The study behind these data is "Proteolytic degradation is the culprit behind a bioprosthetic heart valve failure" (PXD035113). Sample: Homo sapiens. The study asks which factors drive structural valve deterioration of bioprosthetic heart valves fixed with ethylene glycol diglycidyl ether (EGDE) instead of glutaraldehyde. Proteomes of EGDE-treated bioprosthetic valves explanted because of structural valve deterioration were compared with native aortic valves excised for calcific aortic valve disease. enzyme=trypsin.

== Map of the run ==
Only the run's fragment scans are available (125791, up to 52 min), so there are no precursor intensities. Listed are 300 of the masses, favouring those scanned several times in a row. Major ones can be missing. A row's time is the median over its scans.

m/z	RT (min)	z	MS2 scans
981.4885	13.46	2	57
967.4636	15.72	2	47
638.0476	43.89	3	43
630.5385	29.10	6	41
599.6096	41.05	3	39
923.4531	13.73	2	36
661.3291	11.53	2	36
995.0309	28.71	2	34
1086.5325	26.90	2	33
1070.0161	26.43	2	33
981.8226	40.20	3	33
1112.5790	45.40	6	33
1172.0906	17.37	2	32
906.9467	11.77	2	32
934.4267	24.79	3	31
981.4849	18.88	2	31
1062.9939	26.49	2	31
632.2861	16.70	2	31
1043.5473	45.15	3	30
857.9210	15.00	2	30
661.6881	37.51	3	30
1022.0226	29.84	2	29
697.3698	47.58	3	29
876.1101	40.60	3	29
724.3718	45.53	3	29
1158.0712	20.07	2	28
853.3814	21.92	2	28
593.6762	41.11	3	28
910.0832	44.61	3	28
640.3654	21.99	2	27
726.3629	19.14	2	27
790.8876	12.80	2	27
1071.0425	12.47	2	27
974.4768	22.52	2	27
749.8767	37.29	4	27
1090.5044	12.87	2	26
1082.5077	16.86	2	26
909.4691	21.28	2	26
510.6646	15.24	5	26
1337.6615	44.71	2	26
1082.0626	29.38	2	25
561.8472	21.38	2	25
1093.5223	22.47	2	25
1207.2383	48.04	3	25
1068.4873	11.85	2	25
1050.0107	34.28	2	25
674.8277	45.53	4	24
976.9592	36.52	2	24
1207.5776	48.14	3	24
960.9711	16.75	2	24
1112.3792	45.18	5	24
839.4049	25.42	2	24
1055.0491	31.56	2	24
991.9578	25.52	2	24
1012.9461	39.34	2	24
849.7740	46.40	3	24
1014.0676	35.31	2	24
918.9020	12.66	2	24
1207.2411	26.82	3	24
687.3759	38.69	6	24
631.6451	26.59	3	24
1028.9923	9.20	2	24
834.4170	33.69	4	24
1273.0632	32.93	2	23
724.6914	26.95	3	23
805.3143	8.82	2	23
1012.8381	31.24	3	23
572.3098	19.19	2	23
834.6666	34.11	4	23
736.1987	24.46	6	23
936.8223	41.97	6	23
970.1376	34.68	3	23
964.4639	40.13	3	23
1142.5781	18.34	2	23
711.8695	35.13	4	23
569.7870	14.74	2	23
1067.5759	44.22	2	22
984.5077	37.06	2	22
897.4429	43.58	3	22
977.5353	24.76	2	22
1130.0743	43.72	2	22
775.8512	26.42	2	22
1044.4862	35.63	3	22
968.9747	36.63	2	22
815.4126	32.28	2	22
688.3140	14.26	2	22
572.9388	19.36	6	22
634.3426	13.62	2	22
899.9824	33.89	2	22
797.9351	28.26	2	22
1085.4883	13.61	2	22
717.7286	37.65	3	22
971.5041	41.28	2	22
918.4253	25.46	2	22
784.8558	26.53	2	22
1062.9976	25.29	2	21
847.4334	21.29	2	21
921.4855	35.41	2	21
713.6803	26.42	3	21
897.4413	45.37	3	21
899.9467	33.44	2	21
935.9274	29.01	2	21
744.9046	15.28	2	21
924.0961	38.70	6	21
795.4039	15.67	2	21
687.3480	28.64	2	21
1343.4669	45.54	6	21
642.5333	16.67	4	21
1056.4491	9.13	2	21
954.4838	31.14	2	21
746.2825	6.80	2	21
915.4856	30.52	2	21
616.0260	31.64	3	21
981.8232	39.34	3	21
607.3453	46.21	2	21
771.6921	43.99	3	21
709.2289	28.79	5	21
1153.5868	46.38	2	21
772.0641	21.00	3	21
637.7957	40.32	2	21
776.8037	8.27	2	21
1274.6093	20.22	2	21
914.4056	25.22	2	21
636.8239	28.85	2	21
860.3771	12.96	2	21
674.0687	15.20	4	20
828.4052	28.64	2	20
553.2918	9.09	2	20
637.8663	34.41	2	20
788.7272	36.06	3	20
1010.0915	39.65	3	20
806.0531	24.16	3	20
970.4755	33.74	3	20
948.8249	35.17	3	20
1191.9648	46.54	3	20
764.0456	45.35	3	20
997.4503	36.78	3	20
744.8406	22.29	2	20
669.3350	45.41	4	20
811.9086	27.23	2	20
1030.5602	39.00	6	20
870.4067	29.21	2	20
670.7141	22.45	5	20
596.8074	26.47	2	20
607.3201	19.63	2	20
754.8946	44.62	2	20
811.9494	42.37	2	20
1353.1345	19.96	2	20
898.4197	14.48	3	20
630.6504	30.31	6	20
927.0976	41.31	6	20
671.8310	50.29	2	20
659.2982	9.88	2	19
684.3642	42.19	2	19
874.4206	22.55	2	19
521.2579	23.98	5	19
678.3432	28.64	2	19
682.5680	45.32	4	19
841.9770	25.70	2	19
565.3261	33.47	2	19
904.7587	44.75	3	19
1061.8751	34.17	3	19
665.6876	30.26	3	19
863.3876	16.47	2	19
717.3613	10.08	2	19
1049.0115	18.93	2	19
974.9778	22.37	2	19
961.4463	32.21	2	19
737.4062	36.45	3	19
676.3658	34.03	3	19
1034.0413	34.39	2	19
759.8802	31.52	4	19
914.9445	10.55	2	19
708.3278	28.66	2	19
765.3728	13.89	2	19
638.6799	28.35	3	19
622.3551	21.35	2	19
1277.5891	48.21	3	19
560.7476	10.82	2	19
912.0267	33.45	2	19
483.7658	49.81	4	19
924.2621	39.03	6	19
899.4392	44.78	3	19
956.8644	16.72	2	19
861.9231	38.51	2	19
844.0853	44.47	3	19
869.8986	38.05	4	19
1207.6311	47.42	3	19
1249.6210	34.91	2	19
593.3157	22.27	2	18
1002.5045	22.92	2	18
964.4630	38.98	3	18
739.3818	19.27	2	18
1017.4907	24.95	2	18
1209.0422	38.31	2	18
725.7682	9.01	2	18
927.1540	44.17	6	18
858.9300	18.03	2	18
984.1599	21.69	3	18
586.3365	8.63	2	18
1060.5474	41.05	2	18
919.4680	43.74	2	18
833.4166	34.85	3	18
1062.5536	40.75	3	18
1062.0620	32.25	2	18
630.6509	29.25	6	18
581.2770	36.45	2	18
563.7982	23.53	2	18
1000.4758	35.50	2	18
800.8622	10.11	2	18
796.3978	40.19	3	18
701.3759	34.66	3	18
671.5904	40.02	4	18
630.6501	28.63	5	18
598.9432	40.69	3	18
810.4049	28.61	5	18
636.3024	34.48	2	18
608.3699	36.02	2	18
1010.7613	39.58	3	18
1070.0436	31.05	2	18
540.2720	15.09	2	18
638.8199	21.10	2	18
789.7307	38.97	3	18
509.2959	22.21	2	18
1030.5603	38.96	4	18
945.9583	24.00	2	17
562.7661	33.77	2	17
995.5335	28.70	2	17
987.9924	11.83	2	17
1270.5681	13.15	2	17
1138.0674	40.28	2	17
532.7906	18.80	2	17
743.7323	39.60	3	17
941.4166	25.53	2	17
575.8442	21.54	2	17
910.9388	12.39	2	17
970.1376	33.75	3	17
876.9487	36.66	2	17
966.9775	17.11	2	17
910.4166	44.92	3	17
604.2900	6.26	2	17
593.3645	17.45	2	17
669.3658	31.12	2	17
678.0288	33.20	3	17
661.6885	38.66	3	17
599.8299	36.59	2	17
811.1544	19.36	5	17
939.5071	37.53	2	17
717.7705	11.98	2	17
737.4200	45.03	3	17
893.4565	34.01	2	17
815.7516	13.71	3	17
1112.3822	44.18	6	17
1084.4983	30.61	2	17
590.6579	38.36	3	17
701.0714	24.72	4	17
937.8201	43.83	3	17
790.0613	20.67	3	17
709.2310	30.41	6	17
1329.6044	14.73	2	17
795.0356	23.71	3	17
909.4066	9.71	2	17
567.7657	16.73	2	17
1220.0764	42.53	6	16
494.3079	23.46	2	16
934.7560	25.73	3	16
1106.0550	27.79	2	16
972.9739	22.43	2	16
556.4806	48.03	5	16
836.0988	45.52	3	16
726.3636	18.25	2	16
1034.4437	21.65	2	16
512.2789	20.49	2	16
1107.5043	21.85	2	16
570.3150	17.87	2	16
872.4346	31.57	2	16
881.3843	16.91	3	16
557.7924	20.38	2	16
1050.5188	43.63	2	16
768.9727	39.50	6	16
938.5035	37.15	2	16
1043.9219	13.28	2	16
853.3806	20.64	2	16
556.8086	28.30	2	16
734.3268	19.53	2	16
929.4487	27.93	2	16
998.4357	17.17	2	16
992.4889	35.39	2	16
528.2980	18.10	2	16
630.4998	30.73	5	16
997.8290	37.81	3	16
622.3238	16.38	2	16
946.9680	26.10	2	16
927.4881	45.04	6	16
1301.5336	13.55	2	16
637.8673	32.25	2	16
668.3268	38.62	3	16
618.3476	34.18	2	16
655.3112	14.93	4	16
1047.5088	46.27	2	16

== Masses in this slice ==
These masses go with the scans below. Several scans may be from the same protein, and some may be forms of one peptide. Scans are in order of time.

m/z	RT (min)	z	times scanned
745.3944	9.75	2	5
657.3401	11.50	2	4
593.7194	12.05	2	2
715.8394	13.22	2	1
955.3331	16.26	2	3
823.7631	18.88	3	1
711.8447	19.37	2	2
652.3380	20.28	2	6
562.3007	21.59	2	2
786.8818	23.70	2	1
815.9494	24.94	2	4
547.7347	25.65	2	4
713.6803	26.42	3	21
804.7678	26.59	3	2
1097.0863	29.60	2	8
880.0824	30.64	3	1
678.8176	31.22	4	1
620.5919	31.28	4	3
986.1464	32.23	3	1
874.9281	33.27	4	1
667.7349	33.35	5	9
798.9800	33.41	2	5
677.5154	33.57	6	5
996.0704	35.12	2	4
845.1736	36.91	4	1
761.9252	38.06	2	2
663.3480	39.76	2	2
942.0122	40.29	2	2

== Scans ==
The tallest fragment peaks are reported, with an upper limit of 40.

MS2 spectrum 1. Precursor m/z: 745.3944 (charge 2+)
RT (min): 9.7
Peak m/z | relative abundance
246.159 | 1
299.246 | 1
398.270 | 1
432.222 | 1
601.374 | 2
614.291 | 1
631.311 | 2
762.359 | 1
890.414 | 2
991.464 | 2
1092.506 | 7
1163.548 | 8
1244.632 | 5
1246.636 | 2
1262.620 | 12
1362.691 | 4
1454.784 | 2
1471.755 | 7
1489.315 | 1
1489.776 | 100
Interpreted peaks: [(1489.776, "parent"), (1262.620, "y12"), (1163.548, "y11"), (1092.506, "y10"), (1244.632, "b12"), (890.414, "y8"), (991.464, "y9"), (631.311, "y6"), (398.270, "b4"), (762.359, "y7"), (246.159, "y2"), (299.246, "a3"), (614.291, "y6-NH3"), (432.222, "y4")]
Best hit: KVVATTQMQAADAR - 99%
From: Aminopeptidase N (ANPEP, P15144)

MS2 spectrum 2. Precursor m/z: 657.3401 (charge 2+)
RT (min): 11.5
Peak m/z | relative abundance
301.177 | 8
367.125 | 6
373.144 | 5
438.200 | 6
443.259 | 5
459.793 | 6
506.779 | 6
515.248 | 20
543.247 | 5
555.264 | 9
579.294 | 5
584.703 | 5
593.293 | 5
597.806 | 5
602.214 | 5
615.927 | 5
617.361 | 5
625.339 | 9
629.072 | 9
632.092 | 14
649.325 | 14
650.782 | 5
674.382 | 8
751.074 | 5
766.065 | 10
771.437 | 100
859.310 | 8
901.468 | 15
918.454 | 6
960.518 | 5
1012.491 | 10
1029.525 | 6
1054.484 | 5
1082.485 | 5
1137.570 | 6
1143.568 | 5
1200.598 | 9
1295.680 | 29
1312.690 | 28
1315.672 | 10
Interpreted peaks: none made
Best hit: no reliable match

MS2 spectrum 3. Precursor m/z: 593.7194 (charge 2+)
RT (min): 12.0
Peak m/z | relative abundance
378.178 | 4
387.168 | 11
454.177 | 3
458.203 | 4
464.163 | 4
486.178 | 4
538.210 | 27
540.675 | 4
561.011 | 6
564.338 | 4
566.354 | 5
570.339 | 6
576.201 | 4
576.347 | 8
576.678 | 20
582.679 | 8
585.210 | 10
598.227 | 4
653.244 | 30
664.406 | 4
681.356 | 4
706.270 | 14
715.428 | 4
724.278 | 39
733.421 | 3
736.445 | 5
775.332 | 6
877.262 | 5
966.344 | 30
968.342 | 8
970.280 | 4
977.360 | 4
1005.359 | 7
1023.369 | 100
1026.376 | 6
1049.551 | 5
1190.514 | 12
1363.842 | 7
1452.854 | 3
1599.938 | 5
Interpreted peaks: [(1023.369, "y9"), (966.344, "y8"), (585.210, "parent-NH3²⁺"), (1005.359, "y9-H2O")]
Best hit: YGC[+57.0215]C[+57.0215]PM[+15.9949]PNAT - 15% / YGC[+57.0215]C[+57.0215]P[+15.9949]MPNAT - 5% / YGC[+57.0215]C[+57.0215]PMP[+15.9949]NAT - 5%
From: Progranulin (GRN, P28799), if the peptide is right

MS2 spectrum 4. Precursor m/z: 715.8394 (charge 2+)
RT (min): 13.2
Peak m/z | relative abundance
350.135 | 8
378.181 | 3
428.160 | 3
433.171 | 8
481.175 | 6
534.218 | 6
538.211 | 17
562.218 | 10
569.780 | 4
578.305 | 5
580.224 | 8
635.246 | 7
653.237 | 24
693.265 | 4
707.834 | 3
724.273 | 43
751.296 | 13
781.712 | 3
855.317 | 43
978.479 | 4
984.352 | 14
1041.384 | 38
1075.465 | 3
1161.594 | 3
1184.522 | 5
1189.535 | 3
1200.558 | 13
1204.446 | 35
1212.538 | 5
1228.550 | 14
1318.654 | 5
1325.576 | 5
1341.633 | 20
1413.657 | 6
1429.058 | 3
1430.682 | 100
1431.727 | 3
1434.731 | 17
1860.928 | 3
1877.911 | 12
Interpreted peaks: [(978.479, "b8"), (1075.465, "y8-H2O")]
Best hit: VHTDYYAKYDR - 55% / KEIPENSAVDEEA - 5%
From: RNA polymerase II subunit A C-terminal domain phosphatase (CTDP1, Q9Y5B0), if the peptide is right

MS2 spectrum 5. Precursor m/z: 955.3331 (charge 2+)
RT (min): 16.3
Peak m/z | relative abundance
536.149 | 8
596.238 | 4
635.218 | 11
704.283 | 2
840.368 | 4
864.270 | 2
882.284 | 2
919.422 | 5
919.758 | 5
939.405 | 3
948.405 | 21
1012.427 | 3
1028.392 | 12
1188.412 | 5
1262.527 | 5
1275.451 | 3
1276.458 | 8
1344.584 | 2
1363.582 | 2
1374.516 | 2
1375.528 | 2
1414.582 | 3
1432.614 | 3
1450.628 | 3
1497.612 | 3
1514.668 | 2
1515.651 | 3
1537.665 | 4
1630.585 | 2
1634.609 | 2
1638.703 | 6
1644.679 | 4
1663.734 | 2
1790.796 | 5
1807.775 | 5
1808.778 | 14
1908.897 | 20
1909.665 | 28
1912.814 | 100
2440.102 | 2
Interpreted peaks: [(1909.665, "parent"), (1028.392, "y8"), (635.218, "b5"), (536.149, "b4"), (1188.412, "y9"), (596.238, "y4"), (1275.451, "y10"), (882.284, "b7"), (1375.528, "y11 iso1"), (864.270, "b7-H2O"), (1374.516, "y11"), (1634.609, "y13")]
Best hit: C[+57.0215]DMEVSC[+57.0215]PDGYTC[+57.0215]C[+57.0215]R - 90%
From: Progranulin (GRN, P28799)

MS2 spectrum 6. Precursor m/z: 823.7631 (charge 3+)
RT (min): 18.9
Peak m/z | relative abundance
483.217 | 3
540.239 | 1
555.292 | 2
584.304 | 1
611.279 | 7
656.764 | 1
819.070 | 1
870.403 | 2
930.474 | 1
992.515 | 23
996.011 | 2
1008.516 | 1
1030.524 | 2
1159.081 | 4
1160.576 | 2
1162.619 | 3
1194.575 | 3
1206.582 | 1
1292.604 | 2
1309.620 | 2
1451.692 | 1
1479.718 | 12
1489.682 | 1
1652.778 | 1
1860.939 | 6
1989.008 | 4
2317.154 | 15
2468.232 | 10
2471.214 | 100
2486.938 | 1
Interpreted peaks: [(1479.718, "y12"), (1860.939, "b18"), (1309.620, "y10"), (1292.604, "y10-NH3")]
Best hit: ALQ[-17.0265]SPALGLRGLQQQNSDWYLK - 30%
From: Ras GTPase-activating-like protein IQGAP1 (IQGAP1, P46940), if the peptide is right

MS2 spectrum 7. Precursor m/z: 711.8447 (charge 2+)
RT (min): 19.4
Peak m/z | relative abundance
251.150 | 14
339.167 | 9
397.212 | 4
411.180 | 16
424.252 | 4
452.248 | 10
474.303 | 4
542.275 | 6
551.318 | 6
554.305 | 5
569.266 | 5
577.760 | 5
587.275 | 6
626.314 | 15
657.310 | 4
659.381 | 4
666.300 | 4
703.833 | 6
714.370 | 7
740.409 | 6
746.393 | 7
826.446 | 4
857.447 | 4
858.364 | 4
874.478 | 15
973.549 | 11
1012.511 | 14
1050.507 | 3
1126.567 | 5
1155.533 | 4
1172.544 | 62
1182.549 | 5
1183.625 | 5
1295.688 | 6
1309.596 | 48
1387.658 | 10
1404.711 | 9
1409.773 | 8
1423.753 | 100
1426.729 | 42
Interpreted peaks: [(1172.544, "y9"), (1309.596, "y10"), (411.180, "b3"), (626.314, "y5"), (1012.511, "y8"), (251.150, "b2"), (577.760, "y9-H2O²⁺"), (1155.533, "y9-NH3"), (397.212, "y3")]
Best hit: LHC[+57.0215]WSLTQYSK - 99%
From: Glycogenin-1 (GYG1, P46976)

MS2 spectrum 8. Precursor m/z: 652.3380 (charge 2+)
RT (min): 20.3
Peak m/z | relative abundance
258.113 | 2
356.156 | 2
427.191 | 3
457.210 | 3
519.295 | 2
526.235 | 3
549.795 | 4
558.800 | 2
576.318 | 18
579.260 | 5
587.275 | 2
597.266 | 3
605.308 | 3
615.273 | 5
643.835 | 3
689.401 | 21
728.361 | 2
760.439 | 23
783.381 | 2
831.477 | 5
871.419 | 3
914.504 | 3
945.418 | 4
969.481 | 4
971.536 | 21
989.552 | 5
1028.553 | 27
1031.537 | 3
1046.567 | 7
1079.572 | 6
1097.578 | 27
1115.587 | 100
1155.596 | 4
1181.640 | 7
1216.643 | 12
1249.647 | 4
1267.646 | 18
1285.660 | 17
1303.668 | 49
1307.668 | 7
Interpreted peaks: [(1115.587, "y12"), (1303.668, "parent"), (1097.578, "y12-H2O"), (1028.553, "y11"), (760.439, "y7"), (689.401, "y6"), (971.536, "y10"), (576.318, "y5"), (1216.643, "y13"), (831.477, "y8"), (615.273, "b8"), (945.418, "b11"), (597.266, "b8-H2O"), (728.361, "b9"), (587.275, "a8"), (519.295, "y4")]
Best hit: STSGGT[-18.0106]AALGC[+57.0215]LVK - 65% / STS[-18.0106]GGTAALGC[+57.0215]LVK - 25%
From: Immunoglobulin gamma-1 heavy chain (P0DOX5) (or a close relative)

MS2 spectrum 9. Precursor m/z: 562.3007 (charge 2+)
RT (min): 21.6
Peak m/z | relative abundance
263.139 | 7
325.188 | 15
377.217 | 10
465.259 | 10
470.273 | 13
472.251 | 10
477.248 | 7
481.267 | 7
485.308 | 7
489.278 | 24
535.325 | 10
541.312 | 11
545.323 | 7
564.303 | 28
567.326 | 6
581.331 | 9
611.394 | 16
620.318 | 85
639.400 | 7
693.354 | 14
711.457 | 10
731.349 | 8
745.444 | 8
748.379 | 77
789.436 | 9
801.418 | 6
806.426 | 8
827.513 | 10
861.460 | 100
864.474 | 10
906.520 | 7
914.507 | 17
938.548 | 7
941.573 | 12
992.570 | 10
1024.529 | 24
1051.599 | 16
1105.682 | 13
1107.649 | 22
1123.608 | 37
Interpreted peaks: [(861.460, "y7"), (620.318, "y5"), (748.379, "y6"), (1024.529, "y8"), (489.278, "y4"), (472.251, "y4-NH3"), (731.349, "b6-H2O"), (263.139, "b2")]
Best hit: VYLQMNSLR - 98%
From: Immunoglobulin alpha-2 heavy chain (P0DOX2)

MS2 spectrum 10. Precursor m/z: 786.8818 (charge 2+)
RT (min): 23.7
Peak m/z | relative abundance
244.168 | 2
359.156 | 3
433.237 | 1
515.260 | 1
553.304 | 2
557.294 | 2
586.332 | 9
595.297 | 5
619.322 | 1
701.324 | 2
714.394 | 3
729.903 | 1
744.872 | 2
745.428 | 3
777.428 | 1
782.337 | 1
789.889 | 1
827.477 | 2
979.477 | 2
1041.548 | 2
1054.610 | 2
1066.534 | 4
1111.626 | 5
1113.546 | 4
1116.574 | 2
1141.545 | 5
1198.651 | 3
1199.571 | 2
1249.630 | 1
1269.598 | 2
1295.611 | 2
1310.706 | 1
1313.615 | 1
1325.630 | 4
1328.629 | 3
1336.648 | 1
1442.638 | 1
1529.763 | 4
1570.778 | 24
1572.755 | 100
Interpreted peaks: [(1572.755, "parent"), (1141.545, "b9"), (595.297, "y5"), (1066.534, "y9"), (1113.546, "a9"), (1328.629, "y11"), (1295.611, "b11"), (1442.638, "y12-NH3")]
Best hit: LMFDRSEVYGPMK - 90%
From: Aminopeptidase N (ANPEP, P15144)

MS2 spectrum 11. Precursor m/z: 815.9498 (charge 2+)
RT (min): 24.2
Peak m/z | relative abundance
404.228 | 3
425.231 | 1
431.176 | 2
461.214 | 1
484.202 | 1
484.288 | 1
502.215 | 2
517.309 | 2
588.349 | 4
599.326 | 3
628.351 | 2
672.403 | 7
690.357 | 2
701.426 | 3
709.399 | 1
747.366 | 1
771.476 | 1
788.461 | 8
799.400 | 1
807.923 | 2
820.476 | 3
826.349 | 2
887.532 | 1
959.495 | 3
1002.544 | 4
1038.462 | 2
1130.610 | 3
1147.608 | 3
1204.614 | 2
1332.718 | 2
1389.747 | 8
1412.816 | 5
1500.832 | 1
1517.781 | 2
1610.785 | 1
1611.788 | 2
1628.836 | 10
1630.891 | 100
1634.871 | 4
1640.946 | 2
Interpreted peaks: [(1630.891, "parent"), (1389.747, "y13"), (672.403, "y6"), (959.495, "b9"), (1147.608, "y10"), (1332.718, "y12"), (484.288, "b5"), (771.476, "y7")]
Best hit: LQGGKDFNVPLSISR - 90%
From: PDZ and LIM domain protein 7 (PDLIM7, Q9NR12)

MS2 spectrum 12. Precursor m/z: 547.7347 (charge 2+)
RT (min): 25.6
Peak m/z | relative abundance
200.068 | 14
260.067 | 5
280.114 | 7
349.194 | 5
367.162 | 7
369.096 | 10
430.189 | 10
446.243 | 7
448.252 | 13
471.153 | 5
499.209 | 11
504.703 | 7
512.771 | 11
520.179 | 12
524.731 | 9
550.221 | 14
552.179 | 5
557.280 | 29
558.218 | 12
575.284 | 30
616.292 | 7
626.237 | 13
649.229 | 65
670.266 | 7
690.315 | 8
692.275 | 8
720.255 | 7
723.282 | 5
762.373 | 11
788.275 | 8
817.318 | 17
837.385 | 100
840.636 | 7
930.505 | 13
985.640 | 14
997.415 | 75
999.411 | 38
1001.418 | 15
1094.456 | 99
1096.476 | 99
Interpreted peaks: [(837.385, "y7"), (997.415, "y8"), (649.229, "b5"), (575.284, "y5"), (557.280, "y5-H2O"), (817.318, "b7"), (520.179, "b4"), (499.209, "y8²⁺"), (690.315, "y6"), (446.243, "y4"), (349.194, "y3"), (552.179, "internal C[+57.0215]FDE")]
Best hit: PC[+57.0215]FDEPAMK - 99%
From: Aminopeptidase N (ANPEP, P15144)

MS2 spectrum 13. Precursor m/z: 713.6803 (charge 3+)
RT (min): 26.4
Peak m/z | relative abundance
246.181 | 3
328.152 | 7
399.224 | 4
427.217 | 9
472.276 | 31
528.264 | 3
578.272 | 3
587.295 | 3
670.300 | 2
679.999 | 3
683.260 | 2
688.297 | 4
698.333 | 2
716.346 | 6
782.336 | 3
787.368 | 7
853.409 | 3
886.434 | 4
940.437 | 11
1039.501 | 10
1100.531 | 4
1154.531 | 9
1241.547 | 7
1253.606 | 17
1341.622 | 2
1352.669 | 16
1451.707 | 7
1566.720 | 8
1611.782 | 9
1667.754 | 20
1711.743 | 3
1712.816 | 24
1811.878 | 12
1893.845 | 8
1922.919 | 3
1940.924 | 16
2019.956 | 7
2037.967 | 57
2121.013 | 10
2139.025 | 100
Interpreted peaks: [(2139.025, "parent"), (2037.967, "y18"), (472.276, "y4"), (1712.816, "y15"), (1667.754, "b15"), (1253.606, "y11"), (1352.669, "y12"), (1940.924, "y17"), (1811.878, "y16"), (940.437, "y8"), (1039.501, "y9"), (427.217, "b4"), (1611.782, "y14"), (1154.531, "y10"), (1893.845, "b17"), (2019.956, "y18-H2O"), (328.152, "b3"), (787.368, "b7"), (716.346, "y6"), (1100.531, "b10"), (399.224, "a4"), (886.434, "b8"), (688.297, "b6"), (853.409, "y7"), (587.295, "y5"), (1922.919, "y17-H2O"), (246.181, "y2"), (679.999, "y18³⁺"), (528.264, "b5"), (698.333, "y6-H2O")]
Best hit: TPEVTC[+57.0215]VVVDVSHEDPEVK - 99%
From: Immunoglobulin gamma-1 heavy chain (P0DOX5) (or a close relative)

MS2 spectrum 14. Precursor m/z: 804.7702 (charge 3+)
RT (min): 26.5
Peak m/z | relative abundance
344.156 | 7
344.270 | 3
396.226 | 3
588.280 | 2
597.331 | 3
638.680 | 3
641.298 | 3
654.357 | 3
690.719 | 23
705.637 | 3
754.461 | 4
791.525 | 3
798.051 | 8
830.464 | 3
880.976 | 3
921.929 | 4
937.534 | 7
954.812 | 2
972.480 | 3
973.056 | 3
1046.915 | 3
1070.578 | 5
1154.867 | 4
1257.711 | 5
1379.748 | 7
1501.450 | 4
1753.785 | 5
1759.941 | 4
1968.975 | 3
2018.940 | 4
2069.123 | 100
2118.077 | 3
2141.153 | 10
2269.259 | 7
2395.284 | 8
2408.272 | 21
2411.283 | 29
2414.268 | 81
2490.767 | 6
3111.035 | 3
Interpreted peaks: none made
Best hit: none found

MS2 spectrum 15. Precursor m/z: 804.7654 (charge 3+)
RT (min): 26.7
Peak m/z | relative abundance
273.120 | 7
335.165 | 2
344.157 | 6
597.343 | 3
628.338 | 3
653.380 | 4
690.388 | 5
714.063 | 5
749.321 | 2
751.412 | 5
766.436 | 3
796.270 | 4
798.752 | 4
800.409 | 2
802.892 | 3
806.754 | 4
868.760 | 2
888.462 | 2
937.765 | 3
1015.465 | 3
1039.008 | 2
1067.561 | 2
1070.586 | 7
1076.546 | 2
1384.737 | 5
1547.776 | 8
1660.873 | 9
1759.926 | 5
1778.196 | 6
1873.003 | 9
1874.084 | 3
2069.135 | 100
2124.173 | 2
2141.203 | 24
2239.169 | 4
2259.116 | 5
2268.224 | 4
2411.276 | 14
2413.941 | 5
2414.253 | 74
Interpreted peaks: none made
Best hit: no confident match

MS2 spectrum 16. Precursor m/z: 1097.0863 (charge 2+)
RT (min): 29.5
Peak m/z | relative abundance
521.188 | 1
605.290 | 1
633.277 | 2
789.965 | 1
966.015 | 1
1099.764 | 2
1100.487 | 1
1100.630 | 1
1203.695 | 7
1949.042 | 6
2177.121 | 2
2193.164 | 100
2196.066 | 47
Interpreted peaks: [(2193.164, "parent"), (1203.695, "y10"), (1949.042, "y16"), (966.015, "y16-H2O²⁺")]
Best hit: MIPC[+57.0215]DFLIPVQTQHPIRK - 60%
From: Glucose-6-phosphate isomerase (GPI, P06744), if the peptide is right

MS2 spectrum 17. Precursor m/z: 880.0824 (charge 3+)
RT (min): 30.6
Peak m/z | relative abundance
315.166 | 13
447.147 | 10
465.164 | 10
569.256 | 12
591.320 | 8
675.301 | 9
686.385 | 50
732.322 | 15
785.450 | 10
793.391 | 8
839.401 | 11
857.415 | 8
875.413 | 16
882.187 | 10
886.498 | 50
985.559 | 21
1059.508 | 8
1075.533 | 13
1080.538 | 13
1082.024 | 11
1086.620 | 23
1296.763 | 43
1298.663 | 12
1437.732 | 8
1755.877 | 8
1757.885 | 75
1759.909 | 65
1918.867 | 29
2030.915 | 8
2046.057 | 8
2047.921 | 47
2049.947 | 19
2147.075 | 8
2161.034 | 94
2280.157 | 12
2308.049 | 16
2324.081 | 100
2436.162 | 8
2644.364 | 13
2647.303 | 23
Interpreted peaks: [(2324.081, "y19"), (2161.034, "y18"), (2047.921, "y17"), (732.322, "y5"), (315.166, "b3"), (569.256, "y4"), (591.320, "b5"), (2030.915, "y17-NH3")]
Best hit: NTVYLQMNSLRAEDTAVYYC[+57.0215]AR - 35% / NSLYLQMNSLRAEDTAVYYC[+57.0215]AR - 10%

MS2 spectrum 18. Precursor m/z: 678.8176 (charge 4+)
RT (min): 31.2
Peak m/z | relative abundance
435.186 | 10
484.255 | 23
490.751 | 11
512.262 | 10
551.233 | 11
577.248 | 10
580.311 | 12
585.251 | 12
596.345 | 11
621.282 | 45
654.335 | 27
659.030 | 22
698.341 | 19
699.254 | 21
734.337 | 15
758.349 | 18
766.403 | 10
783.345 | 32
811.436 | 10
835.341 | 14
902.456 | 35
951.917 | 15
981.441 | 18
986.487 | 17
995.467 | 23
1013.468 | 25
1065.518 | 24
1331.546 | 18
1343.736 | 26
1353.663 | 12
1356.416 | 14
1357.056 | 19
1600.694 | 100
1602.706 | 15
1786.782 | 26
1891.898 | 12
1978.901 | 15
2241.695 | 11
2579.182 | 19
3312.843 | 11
Interpreted peaks: [(1600.694, "y13"), (621.282, "y4"), (902.456, "y7"), (1786.782, "y15"), (1013.468, "b9"), (995.467, "b9-H2O"), (698.341, "b6"), (981.441, "b18-NH3²⁺"), (1978.901, "b18"), (734.337, "y18³⁺"), (1353.663, "y11"), (811.436, "b7"), (512.262, "b5")]
Best hit: GFGHIWLDSVSC[+57.0215]QGHEPAIWQC[+57.0215]K - 90%
From: Scavenger receptor cysteine-rich type 1 protein M130 (CD163, Q86VB7)

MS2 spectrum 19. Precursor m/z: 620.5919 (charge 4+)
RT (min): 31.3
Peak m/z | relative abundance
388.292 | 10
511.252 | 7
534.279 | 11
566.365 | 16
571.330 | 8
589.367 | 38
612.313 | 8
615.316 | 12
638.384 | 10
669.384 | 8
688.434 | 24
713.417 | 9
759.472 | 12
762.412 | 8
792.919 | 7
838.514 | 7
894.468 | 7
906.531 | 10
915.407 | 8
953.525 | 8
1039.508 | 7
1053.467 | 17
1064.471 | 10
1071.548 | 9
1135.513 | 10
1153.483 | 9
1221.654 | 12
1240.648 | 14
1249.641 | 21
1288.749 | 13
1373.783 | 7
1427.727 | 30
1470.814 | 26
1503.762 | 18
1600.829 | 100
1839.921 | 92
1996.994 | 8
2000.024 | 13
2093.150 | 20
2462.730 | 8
Interpreted peaks: [(1427.727, "b13"), (638.384, "y5"), (388.292, "y3"), (953.525, "y8"), (838.514, "y7")]
Best hit: GRGELVTHFLTTDVDSLSYLKK - 60%
From: Transport and Golgi organization protein 2 homolog (TANGO2, Q6ICL3), if the peptide is right

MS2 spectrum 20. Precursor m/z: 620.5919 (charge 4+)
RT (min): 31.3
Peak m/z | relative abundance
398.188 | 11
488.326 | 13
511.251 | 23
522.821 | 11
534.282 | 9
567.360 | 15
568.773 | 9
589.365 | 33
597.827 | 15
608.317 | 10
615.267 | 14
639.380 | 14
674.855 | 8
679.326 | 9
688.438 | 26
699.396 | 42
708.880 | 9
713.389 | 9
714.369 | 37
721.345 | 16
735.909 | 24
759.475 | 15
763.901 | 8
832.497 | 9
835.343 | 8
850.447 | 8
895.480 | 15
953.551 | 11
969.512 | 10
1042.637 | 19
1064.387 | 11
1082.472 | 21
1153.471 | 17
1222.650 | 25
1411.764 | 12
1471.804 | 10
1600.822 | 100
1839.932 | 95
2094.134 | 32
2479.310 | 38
Interpreted peaks: [(2479.310, "parent"), (714.369, "b13²⁺"), (597.827, "b11-NH3²⁺"), (713.389, "b7"), (763.901, "b14²⁺"), (850.447, "b8")]
Best hit: GRGELVTHFLTTDVDSLSYLKK - 60%
From: Transport and Golgi organization protein 2 homolog (TANGO2, Q6ICL3), if the peptide is right

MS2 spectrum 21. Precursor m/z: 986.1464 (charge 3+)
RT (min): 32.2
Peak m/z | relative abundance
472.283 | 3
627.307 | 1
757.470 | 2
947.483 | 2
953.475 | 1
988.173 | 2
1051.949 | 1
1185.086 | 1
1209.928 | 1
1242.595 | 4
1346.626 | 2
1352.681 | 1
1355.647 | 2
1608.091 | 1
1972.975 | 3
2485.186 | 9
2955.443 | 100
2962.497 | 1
Interpreted peaks: [(1242.595, "b22²⁺"), (472.283, "y4"), (1346.626, "b24-H2O²⁺"), (1355.647, "b24²⁺"), (947.483, "y25³⁺"), (627.307, "y11²⁺"), (1352.681, "y12"), (1185.086, "b21²⁺")]
Best hit: DTLMISRTPEVTC[+57.0215]VVVDVSHEDPEVK at M+1 - 40%
From: Immunoglobulin gamma-1 heavy chain (P0DOX5) (or a close relative), if the peptide is right

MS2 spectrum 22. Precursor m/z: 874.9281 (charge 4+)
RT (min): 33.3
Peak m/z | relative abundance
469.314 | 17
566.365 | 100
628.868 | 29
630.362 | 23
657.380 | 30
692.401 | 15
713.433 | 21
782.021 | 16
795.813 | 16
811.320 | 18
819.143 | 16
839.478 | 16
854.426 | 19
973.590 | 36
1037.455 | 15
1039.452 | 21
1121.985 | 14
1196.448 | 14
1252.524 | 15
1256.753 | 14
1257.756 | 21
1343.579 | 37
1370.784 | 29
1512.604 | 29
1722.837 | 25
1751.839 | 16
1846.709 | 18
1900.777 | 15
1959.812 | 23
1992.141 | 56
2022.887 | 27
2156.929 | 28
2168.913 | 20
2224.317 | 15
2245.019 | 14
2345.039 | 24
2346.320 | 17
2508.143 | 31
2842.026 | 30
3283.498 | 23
Interpreted peaks: none made
Best hit: unassigned

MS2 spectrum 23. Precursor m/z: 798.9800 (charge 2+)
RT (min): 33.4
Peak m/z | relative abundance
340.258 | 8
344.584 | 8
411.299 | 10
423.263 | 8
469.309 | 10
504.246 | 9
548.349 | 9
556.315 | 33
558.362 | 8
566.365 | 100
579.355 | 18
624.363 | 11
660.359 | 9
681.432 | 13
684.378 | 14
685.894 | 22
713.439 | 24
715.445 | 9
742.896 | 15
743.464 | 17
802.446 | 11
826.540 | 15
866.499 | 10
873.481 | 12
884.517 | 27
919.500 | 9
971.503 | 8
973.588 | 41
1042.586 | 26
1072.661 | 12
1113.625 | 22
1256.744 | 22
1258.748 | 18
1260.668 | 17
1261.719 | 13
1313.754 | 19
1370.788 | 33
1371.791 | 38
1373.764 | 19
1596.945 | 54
Interpreted peaks: [(566.365, "y5"), (1596.945, "parent"), (973.588, "y8"), (1371.791, "y13 iso1"), (1370.788, "y13"), (884.517, "b9"), (713.439, "y6"), (685.894, "y13²⁺"), (1256.744, "y11"), (1313.754, "y12"), (1072.661, "y9"), (624.363, "b7"), (469.309, "y4"), (866.499, "b9-H2O")]
Best hit: LLGGPSVFLFPPKPK - 50% / LLGGPSVFIFPPKPK - 50%
From: Immunoglobulin gamma-1 heavy chain (P0DOX5) (or a close relative)

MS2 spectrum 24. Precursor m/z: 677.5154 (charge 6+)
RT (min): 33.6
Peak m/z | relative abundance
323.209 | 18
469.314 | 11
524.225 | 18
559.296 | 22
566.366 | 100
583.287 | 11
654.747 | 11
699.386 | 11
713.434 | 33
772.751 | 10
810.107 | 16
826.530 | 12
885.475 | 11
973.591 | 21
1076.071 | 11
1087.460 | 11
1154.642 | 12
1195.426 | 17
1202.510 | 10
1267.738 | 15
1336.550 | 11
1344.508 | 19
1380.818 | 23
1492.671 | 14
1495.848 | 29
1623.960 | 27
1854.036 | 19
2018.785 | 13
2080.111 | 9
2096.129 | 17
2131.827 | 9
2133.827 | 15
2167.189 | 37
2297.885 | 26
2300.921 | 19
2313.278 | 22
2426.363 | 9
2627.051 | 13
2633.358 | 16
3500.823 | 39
Interpreted peaks: [(2167.189, "y18"), (1495.848, "y12"), (1623.960, "y13"), (1380.818, "y11"), (559.296, "b5"), (1854.036, "y15"), (2096.129, "y17"), (1267.738, "y10"), (1154.642, "y9"), (885.475, "y7"), (699.386, "y17³⁺")]
Best hit: AIMKDPDDHTVC[+57.0215]HLLFANQTEKDILLRPELEELR - 90%
From: NADH-cytochrome b5 reductase 3 (CYB5R3, P00387)

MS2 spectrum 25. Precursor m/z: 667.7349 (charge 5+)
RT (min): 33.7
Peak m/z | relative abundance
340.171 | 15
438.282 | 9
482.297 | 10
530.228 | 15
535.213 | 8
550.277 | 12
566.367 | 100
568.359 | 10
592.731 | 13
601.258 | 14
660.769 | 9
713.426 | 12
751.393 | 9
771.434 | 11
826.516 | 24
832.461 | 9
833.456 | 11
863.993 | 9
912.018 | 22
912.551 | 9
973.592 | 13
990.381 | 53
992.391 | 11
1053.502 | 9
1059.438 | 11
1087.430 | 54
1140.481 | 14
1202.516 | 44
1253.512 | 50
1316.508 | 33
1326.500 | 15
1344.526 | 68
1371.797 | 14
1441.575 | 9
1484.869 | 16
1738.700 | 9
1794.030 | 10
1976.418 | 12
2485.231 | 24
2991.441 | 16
Interpreted peaks: [(566.367, "y5"), (1344.526, "b11"), (1087.430, "b9"), (990.381, "b8"), (826.516, "y7"), (912.018, "y17²⁺"), (1326.500, "b11-H2O"), (973.592, "y8"), (713.426, "y6"), (1059.438, "a9"), (1441.575, "b12"), (1738.700, "b15"), (535.213, "b9-H2O²⁺")]
Best hit: SC[+57.0215]DKTHTC[+57.0215]PPC[+57.0215]PAPELLGGPSVFLFPPKPK - 90%
From: Immunoglobulin gamma-1 heavy chain (P0DOX5) (or a close relative)

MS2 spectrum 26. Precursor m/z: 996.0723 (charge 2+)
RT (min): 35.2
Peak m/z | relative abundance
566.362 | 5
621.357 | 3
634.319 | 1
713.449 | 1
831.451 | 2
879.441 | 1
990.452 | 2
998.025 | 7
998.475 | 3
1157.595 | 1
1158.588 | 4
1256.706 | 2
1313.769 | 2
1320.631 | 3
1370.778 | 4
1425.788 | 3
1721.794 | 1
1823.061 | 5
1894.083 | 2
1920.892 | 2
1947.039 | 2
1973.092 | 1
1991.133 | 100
Interpreted peaks: [(1991.133, "parent"), (1823.061, "y17"), (566.362, "y5"), (1370.778, "y13"), (1425.788, "b14"), (621.357, "b6"), (1894.083, "y18"), (1313.769, "y12")]
Best hit: PAPELLGGPSVFLFPPKPK - 90%
From: Immunoglobulin gamma-1 heavy chain (P0DOX5) (or a close relative)

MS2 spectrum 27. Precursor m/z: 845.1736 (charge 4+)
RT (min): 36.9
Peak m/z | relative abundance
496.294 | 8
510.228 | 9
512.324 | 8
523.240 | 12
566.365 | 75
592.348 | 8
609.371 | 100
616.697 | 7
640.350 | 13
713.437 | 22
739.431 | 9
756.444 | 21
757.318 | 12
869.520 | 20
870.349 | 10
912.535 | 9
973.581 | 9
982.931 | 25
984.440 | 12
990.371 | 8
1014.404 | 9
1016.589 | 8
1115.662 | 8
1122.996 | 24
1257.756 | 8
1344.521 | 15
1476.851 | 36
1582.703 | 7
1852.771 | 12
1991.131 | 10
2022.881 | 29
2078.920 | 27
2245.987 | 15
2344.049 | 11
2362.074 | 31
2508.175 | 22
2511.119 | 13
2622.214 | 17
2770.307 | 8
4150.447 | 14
Interpreted peaks: [(609.371, "y5"), (2362.074, "b22"), (2078.920, "b19"), (982.931, "b17²⁺"), (1122.996, "b21-H2O²⁺"), (756.444, "y6"), (869.520, "y7"), (2622.214, "b24"), (1344.521, "b11"), (2245.987, "b21-NH3"), (2344.049, "b22-H2O"), (1016.589, "y8"), (592.348, "y5-NH3"), (512.324, "y4"), (1115.662, "y9"), (990.371, "b8")]
Best hit: SC[+57.0215]DKTHTC[+57.0215]PPC[+57.0215]PAPELLGGPSVFLFPPK[+43.0058]PK - 40%
From: Immunoglobulin gamma-1 heavy chain (P0DOX5) (or a close relative), if the peptide is right

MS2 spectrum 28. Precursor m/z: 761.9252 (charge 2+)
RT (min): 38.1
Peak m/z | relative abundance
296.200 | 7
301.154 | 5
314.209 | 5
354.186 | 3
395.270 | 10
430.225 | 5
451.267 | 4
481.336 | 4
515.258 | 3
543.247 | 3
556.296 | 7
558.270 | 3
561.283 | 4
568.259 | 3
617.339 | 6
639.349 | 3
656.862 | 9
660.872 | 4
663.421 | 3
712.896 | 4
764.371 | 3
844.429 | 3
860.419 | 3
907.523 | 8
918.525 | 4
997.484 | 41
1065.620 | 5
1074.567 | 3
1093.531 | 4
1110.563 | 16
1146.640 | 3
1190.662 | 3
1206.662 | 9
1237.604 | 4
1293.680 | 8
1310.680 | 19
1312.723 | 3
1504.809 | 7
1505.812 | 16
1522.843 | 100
Interpreted peaks: [(1522.843, "parent"), (997.484, "y8"), (1310.680, "y11"), (1110.563, "y9"), (395.270, "b4-H2O"), (296.200, "b3-H2O"), (617.339, "y5"), (314.209, "b3"), (301.154, "y3-NH3"), (1093.531, "y9-NH3"), (451.267, "internal TVLH"), (663.421, "b6"), (1074.567, "b9-H2O"), (860.419, "y7")]
Best hit: VLTVLHQDWLNGK - 99%
From: Immunoglobulin gamma-1 heavy chain (P0DOX5) (or a close relative)

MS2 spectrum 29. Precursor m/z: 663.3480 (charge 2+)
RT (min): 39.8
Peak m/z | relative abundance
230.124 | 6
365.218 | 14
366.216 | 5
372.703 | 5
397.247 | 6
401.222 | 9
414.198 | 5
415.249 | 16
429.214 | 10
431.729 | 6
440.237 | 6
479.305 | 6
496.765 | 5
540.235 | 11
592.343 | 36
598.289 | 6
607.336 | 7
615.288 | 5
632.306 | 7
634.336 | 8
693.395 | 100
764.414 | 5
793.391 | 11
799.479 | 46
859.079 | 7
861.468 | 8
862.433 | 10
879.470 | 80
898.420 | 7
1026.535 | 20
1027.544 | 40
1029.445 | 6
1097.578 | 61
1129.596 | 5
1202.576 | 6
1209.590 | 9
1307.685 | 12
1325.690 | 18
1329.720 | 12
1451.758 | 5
Interpreted peaks: [(693.395, "y6"), (879.470, "y7"), (1097.578, "y9"), (592.343, "y5"), (1026.535, "y8"), (1325.690, "parent"), (365.218, "y3"), (862.433, "y7-NH3"), (429.214, "b4-H2O"), (861.468, "y7-H2O"), (431.729, "y7-NH3²⁺"), (440.237, "y7²⁺"), (615.288, "b5-H2O")]
Best hit: EVAFWTNLFAK - 99%
From: Liver carboxylesterase 1 (CES1, P23141)

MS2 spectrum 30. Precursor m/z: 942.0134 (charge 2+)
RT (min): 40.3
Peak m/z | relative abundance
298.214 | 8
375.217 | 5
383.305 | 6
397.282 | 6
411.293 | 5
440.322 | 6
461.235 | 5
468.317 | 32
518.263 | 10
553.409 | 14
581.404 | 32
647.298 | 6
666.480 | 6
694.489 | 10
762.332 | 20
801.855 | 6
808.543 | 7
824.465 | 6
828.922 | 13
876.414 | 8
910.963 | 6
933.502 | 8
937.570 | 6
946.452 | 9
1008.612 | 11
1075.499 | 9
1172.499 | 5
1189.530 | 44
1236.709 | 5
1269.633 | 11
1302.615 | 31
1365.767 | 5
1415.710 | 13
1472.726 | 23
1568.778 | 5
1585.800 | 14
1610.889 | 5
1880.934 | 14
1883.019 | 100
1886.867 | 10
Interpreted peaks: [(1883.019, "parent"), (1189.530, "y11"), (581.404, "b6"), (468.317, "b5"), (1302.615, "y12"), (1472.726, "y14"), (762.332, "y7"), (1585.800, "y15"), (553.409, "a6"), (828.922, "y16²⁺"), (1415.710, "y13"), (1008.612, "b10"), (518.263, "y5"), (694.489, "b7"), (1075.499, "y10"), (946.452, "y9"), (298.214, "b3"), (933.502, "parent-NH3²⁺"), (808.543, "b8"), (647.298, "y6"), (440.322, "a5"), (397.282, "internal IGLI"), (383.305, "a4"), (937.570, "b9"), (461.235, "y4"), (1236.709, "b12"), (1172.499, "y11-NH3"), (1568.778, "y15-NH3"), (411.293, "b4"), (1365.767, "b13")]
Best hit: ILAIGLINEALDEGDAQK - 99%
From: Ras GTPase-activating-like protein IQGAP1 (IQGAP1, P46940)

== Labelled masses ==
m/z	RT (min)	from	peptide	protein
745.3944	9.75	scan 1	KVVATTQMQAADAR	ANPEP
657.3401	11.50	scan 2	not assigned	-
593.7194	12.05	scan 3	YGC[+57.0215]C[+57.0215]PM[+15.9949]PNAT (only a guess)	GRN, if the peptide is right
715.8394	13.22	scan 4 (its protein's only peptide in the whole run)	VHTDYYAKYDR (uncertain)	CTDP1, if the peptide is right (rests on one peptide)
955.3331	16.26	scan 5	C[+57.0215]DMEVSC[+57.0215]PDGYTC[+57.0215]C[+57.0215]R	GRN
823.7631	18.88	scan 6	ALQ[-17.0265]SPALGLRGLQQQNSDWYLK (only a guess)	IQGAP1, if the peptide is right
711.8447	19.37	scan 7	LHC[+57.0215]WSLTQYSK	GYG1
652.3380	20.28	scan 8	STSGGT[-18.0106]AALGC[+57.0215]LVK (site uncertain)	Immunoglobulin gamma-1 heavy chain (P0DOX5) (or a close relative)
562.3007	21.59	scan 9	VYLQMNSLR	Immunoglobulin alpha-2 heavy chain (P0DOX2)
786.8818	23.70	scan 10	LMFDRSEVYGPMK	ANPEP
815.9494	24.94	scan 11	LQGGKDFNVPLSISR	PDLIM7
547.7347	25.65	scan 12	PC[+57.0215]FDEPAMK	ANPEP
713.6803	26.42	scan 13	TPEVTC[+57.0215]VVVDVSHEDPEVK	Immunoglobulin gamma-1 heavy chain (P0DOX5) (or a close relative)
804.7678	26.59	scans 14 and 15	not assigned	-
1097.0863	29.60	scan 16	MIPC[+57.0215]DFLIPVQTQHPIRK (uncertain)	GPI, if the peptide is right
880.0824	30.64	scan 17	NTVYLQMNSLRAEDTAVYYC[+57.0215]AR (only a guess)	-
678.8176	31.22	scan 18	GFGHIWLDSVSC[+57.0215]QGHEPAIWQC[+57.0215]K	CD163
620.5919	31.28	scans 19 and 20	GRGELVTHFLTTDVDSLSYLKK (uncertain)	TANGO2, if the peptide is right
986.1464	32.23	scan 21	DTLMISRTPEVTC[+57.0215]VVVDVSHEDPEVK at M+1 (only a guess)	Immunoglobulin gamma-1 heavy chain (P0DOX5) (or a close relative), if the peptide is right
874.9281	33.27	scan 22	not assigned	-
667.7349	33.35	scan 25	SC[+57.0215]DKTHTC[+57.0215]PPC[+57.0215]PAPELLGGPSVFLFPPKPK	Immunoglobulin gamma-1 heavy chain (P0DOX5) (or a close relative)
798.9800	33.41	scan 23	LLGGPSVFLFPPKPK (I or L uncertain)	Immunoglobulin gamma-1 heavy chain (P0DOX5) (or a close relative)
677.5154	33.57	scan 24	AIMKDPDDHTVC[+57.0215]HLLFANQTEKDILLRPELEELR	CYB5R3
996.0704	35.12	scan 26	PAPELLGGPSVFLFPPKPK	Immunoglobulin gamma-1 heavy chain (P0DOX5) (or a close relative)
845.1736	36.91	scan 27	SC[+57.0215]DKTHTC[+57.0215]PPC[+57.0215]PAPELLGGPSVFLFPPK[+43.0058]PK (only a guess)	Immunoglobulin gamma-1 heavy chain (P0DOX5) (or a close relative), if the peptide is right
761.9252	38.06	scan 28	VLTVLHQDWLNGK	Immunoglobulin gamma-1 heavy chain (P0DOX5) (or a close relative)
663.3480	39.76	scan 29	EVAFWTNLFAK	CES1
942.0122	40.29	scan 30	ILAIGLINEALDEGDAQK	IQGAP1

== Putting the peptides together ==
- Scans 1, 10 and 12: 3 peptides of Aminopeptidase N (ANPEP, P15144). These scans cover residues 205-218, 222-230 and 707-719 of its 967 residues.
- Scans 8, 13, 23, 25, 26 and 28: 6 peptides of Immunoglobulin gamma-1 heavy chain (P0DOX5). These scans cover residues 136-149, 221-250, 258-276 and 307-319 of its 449 residues. Each could also come from a close relative. Scans 21 and 27 may belong here too.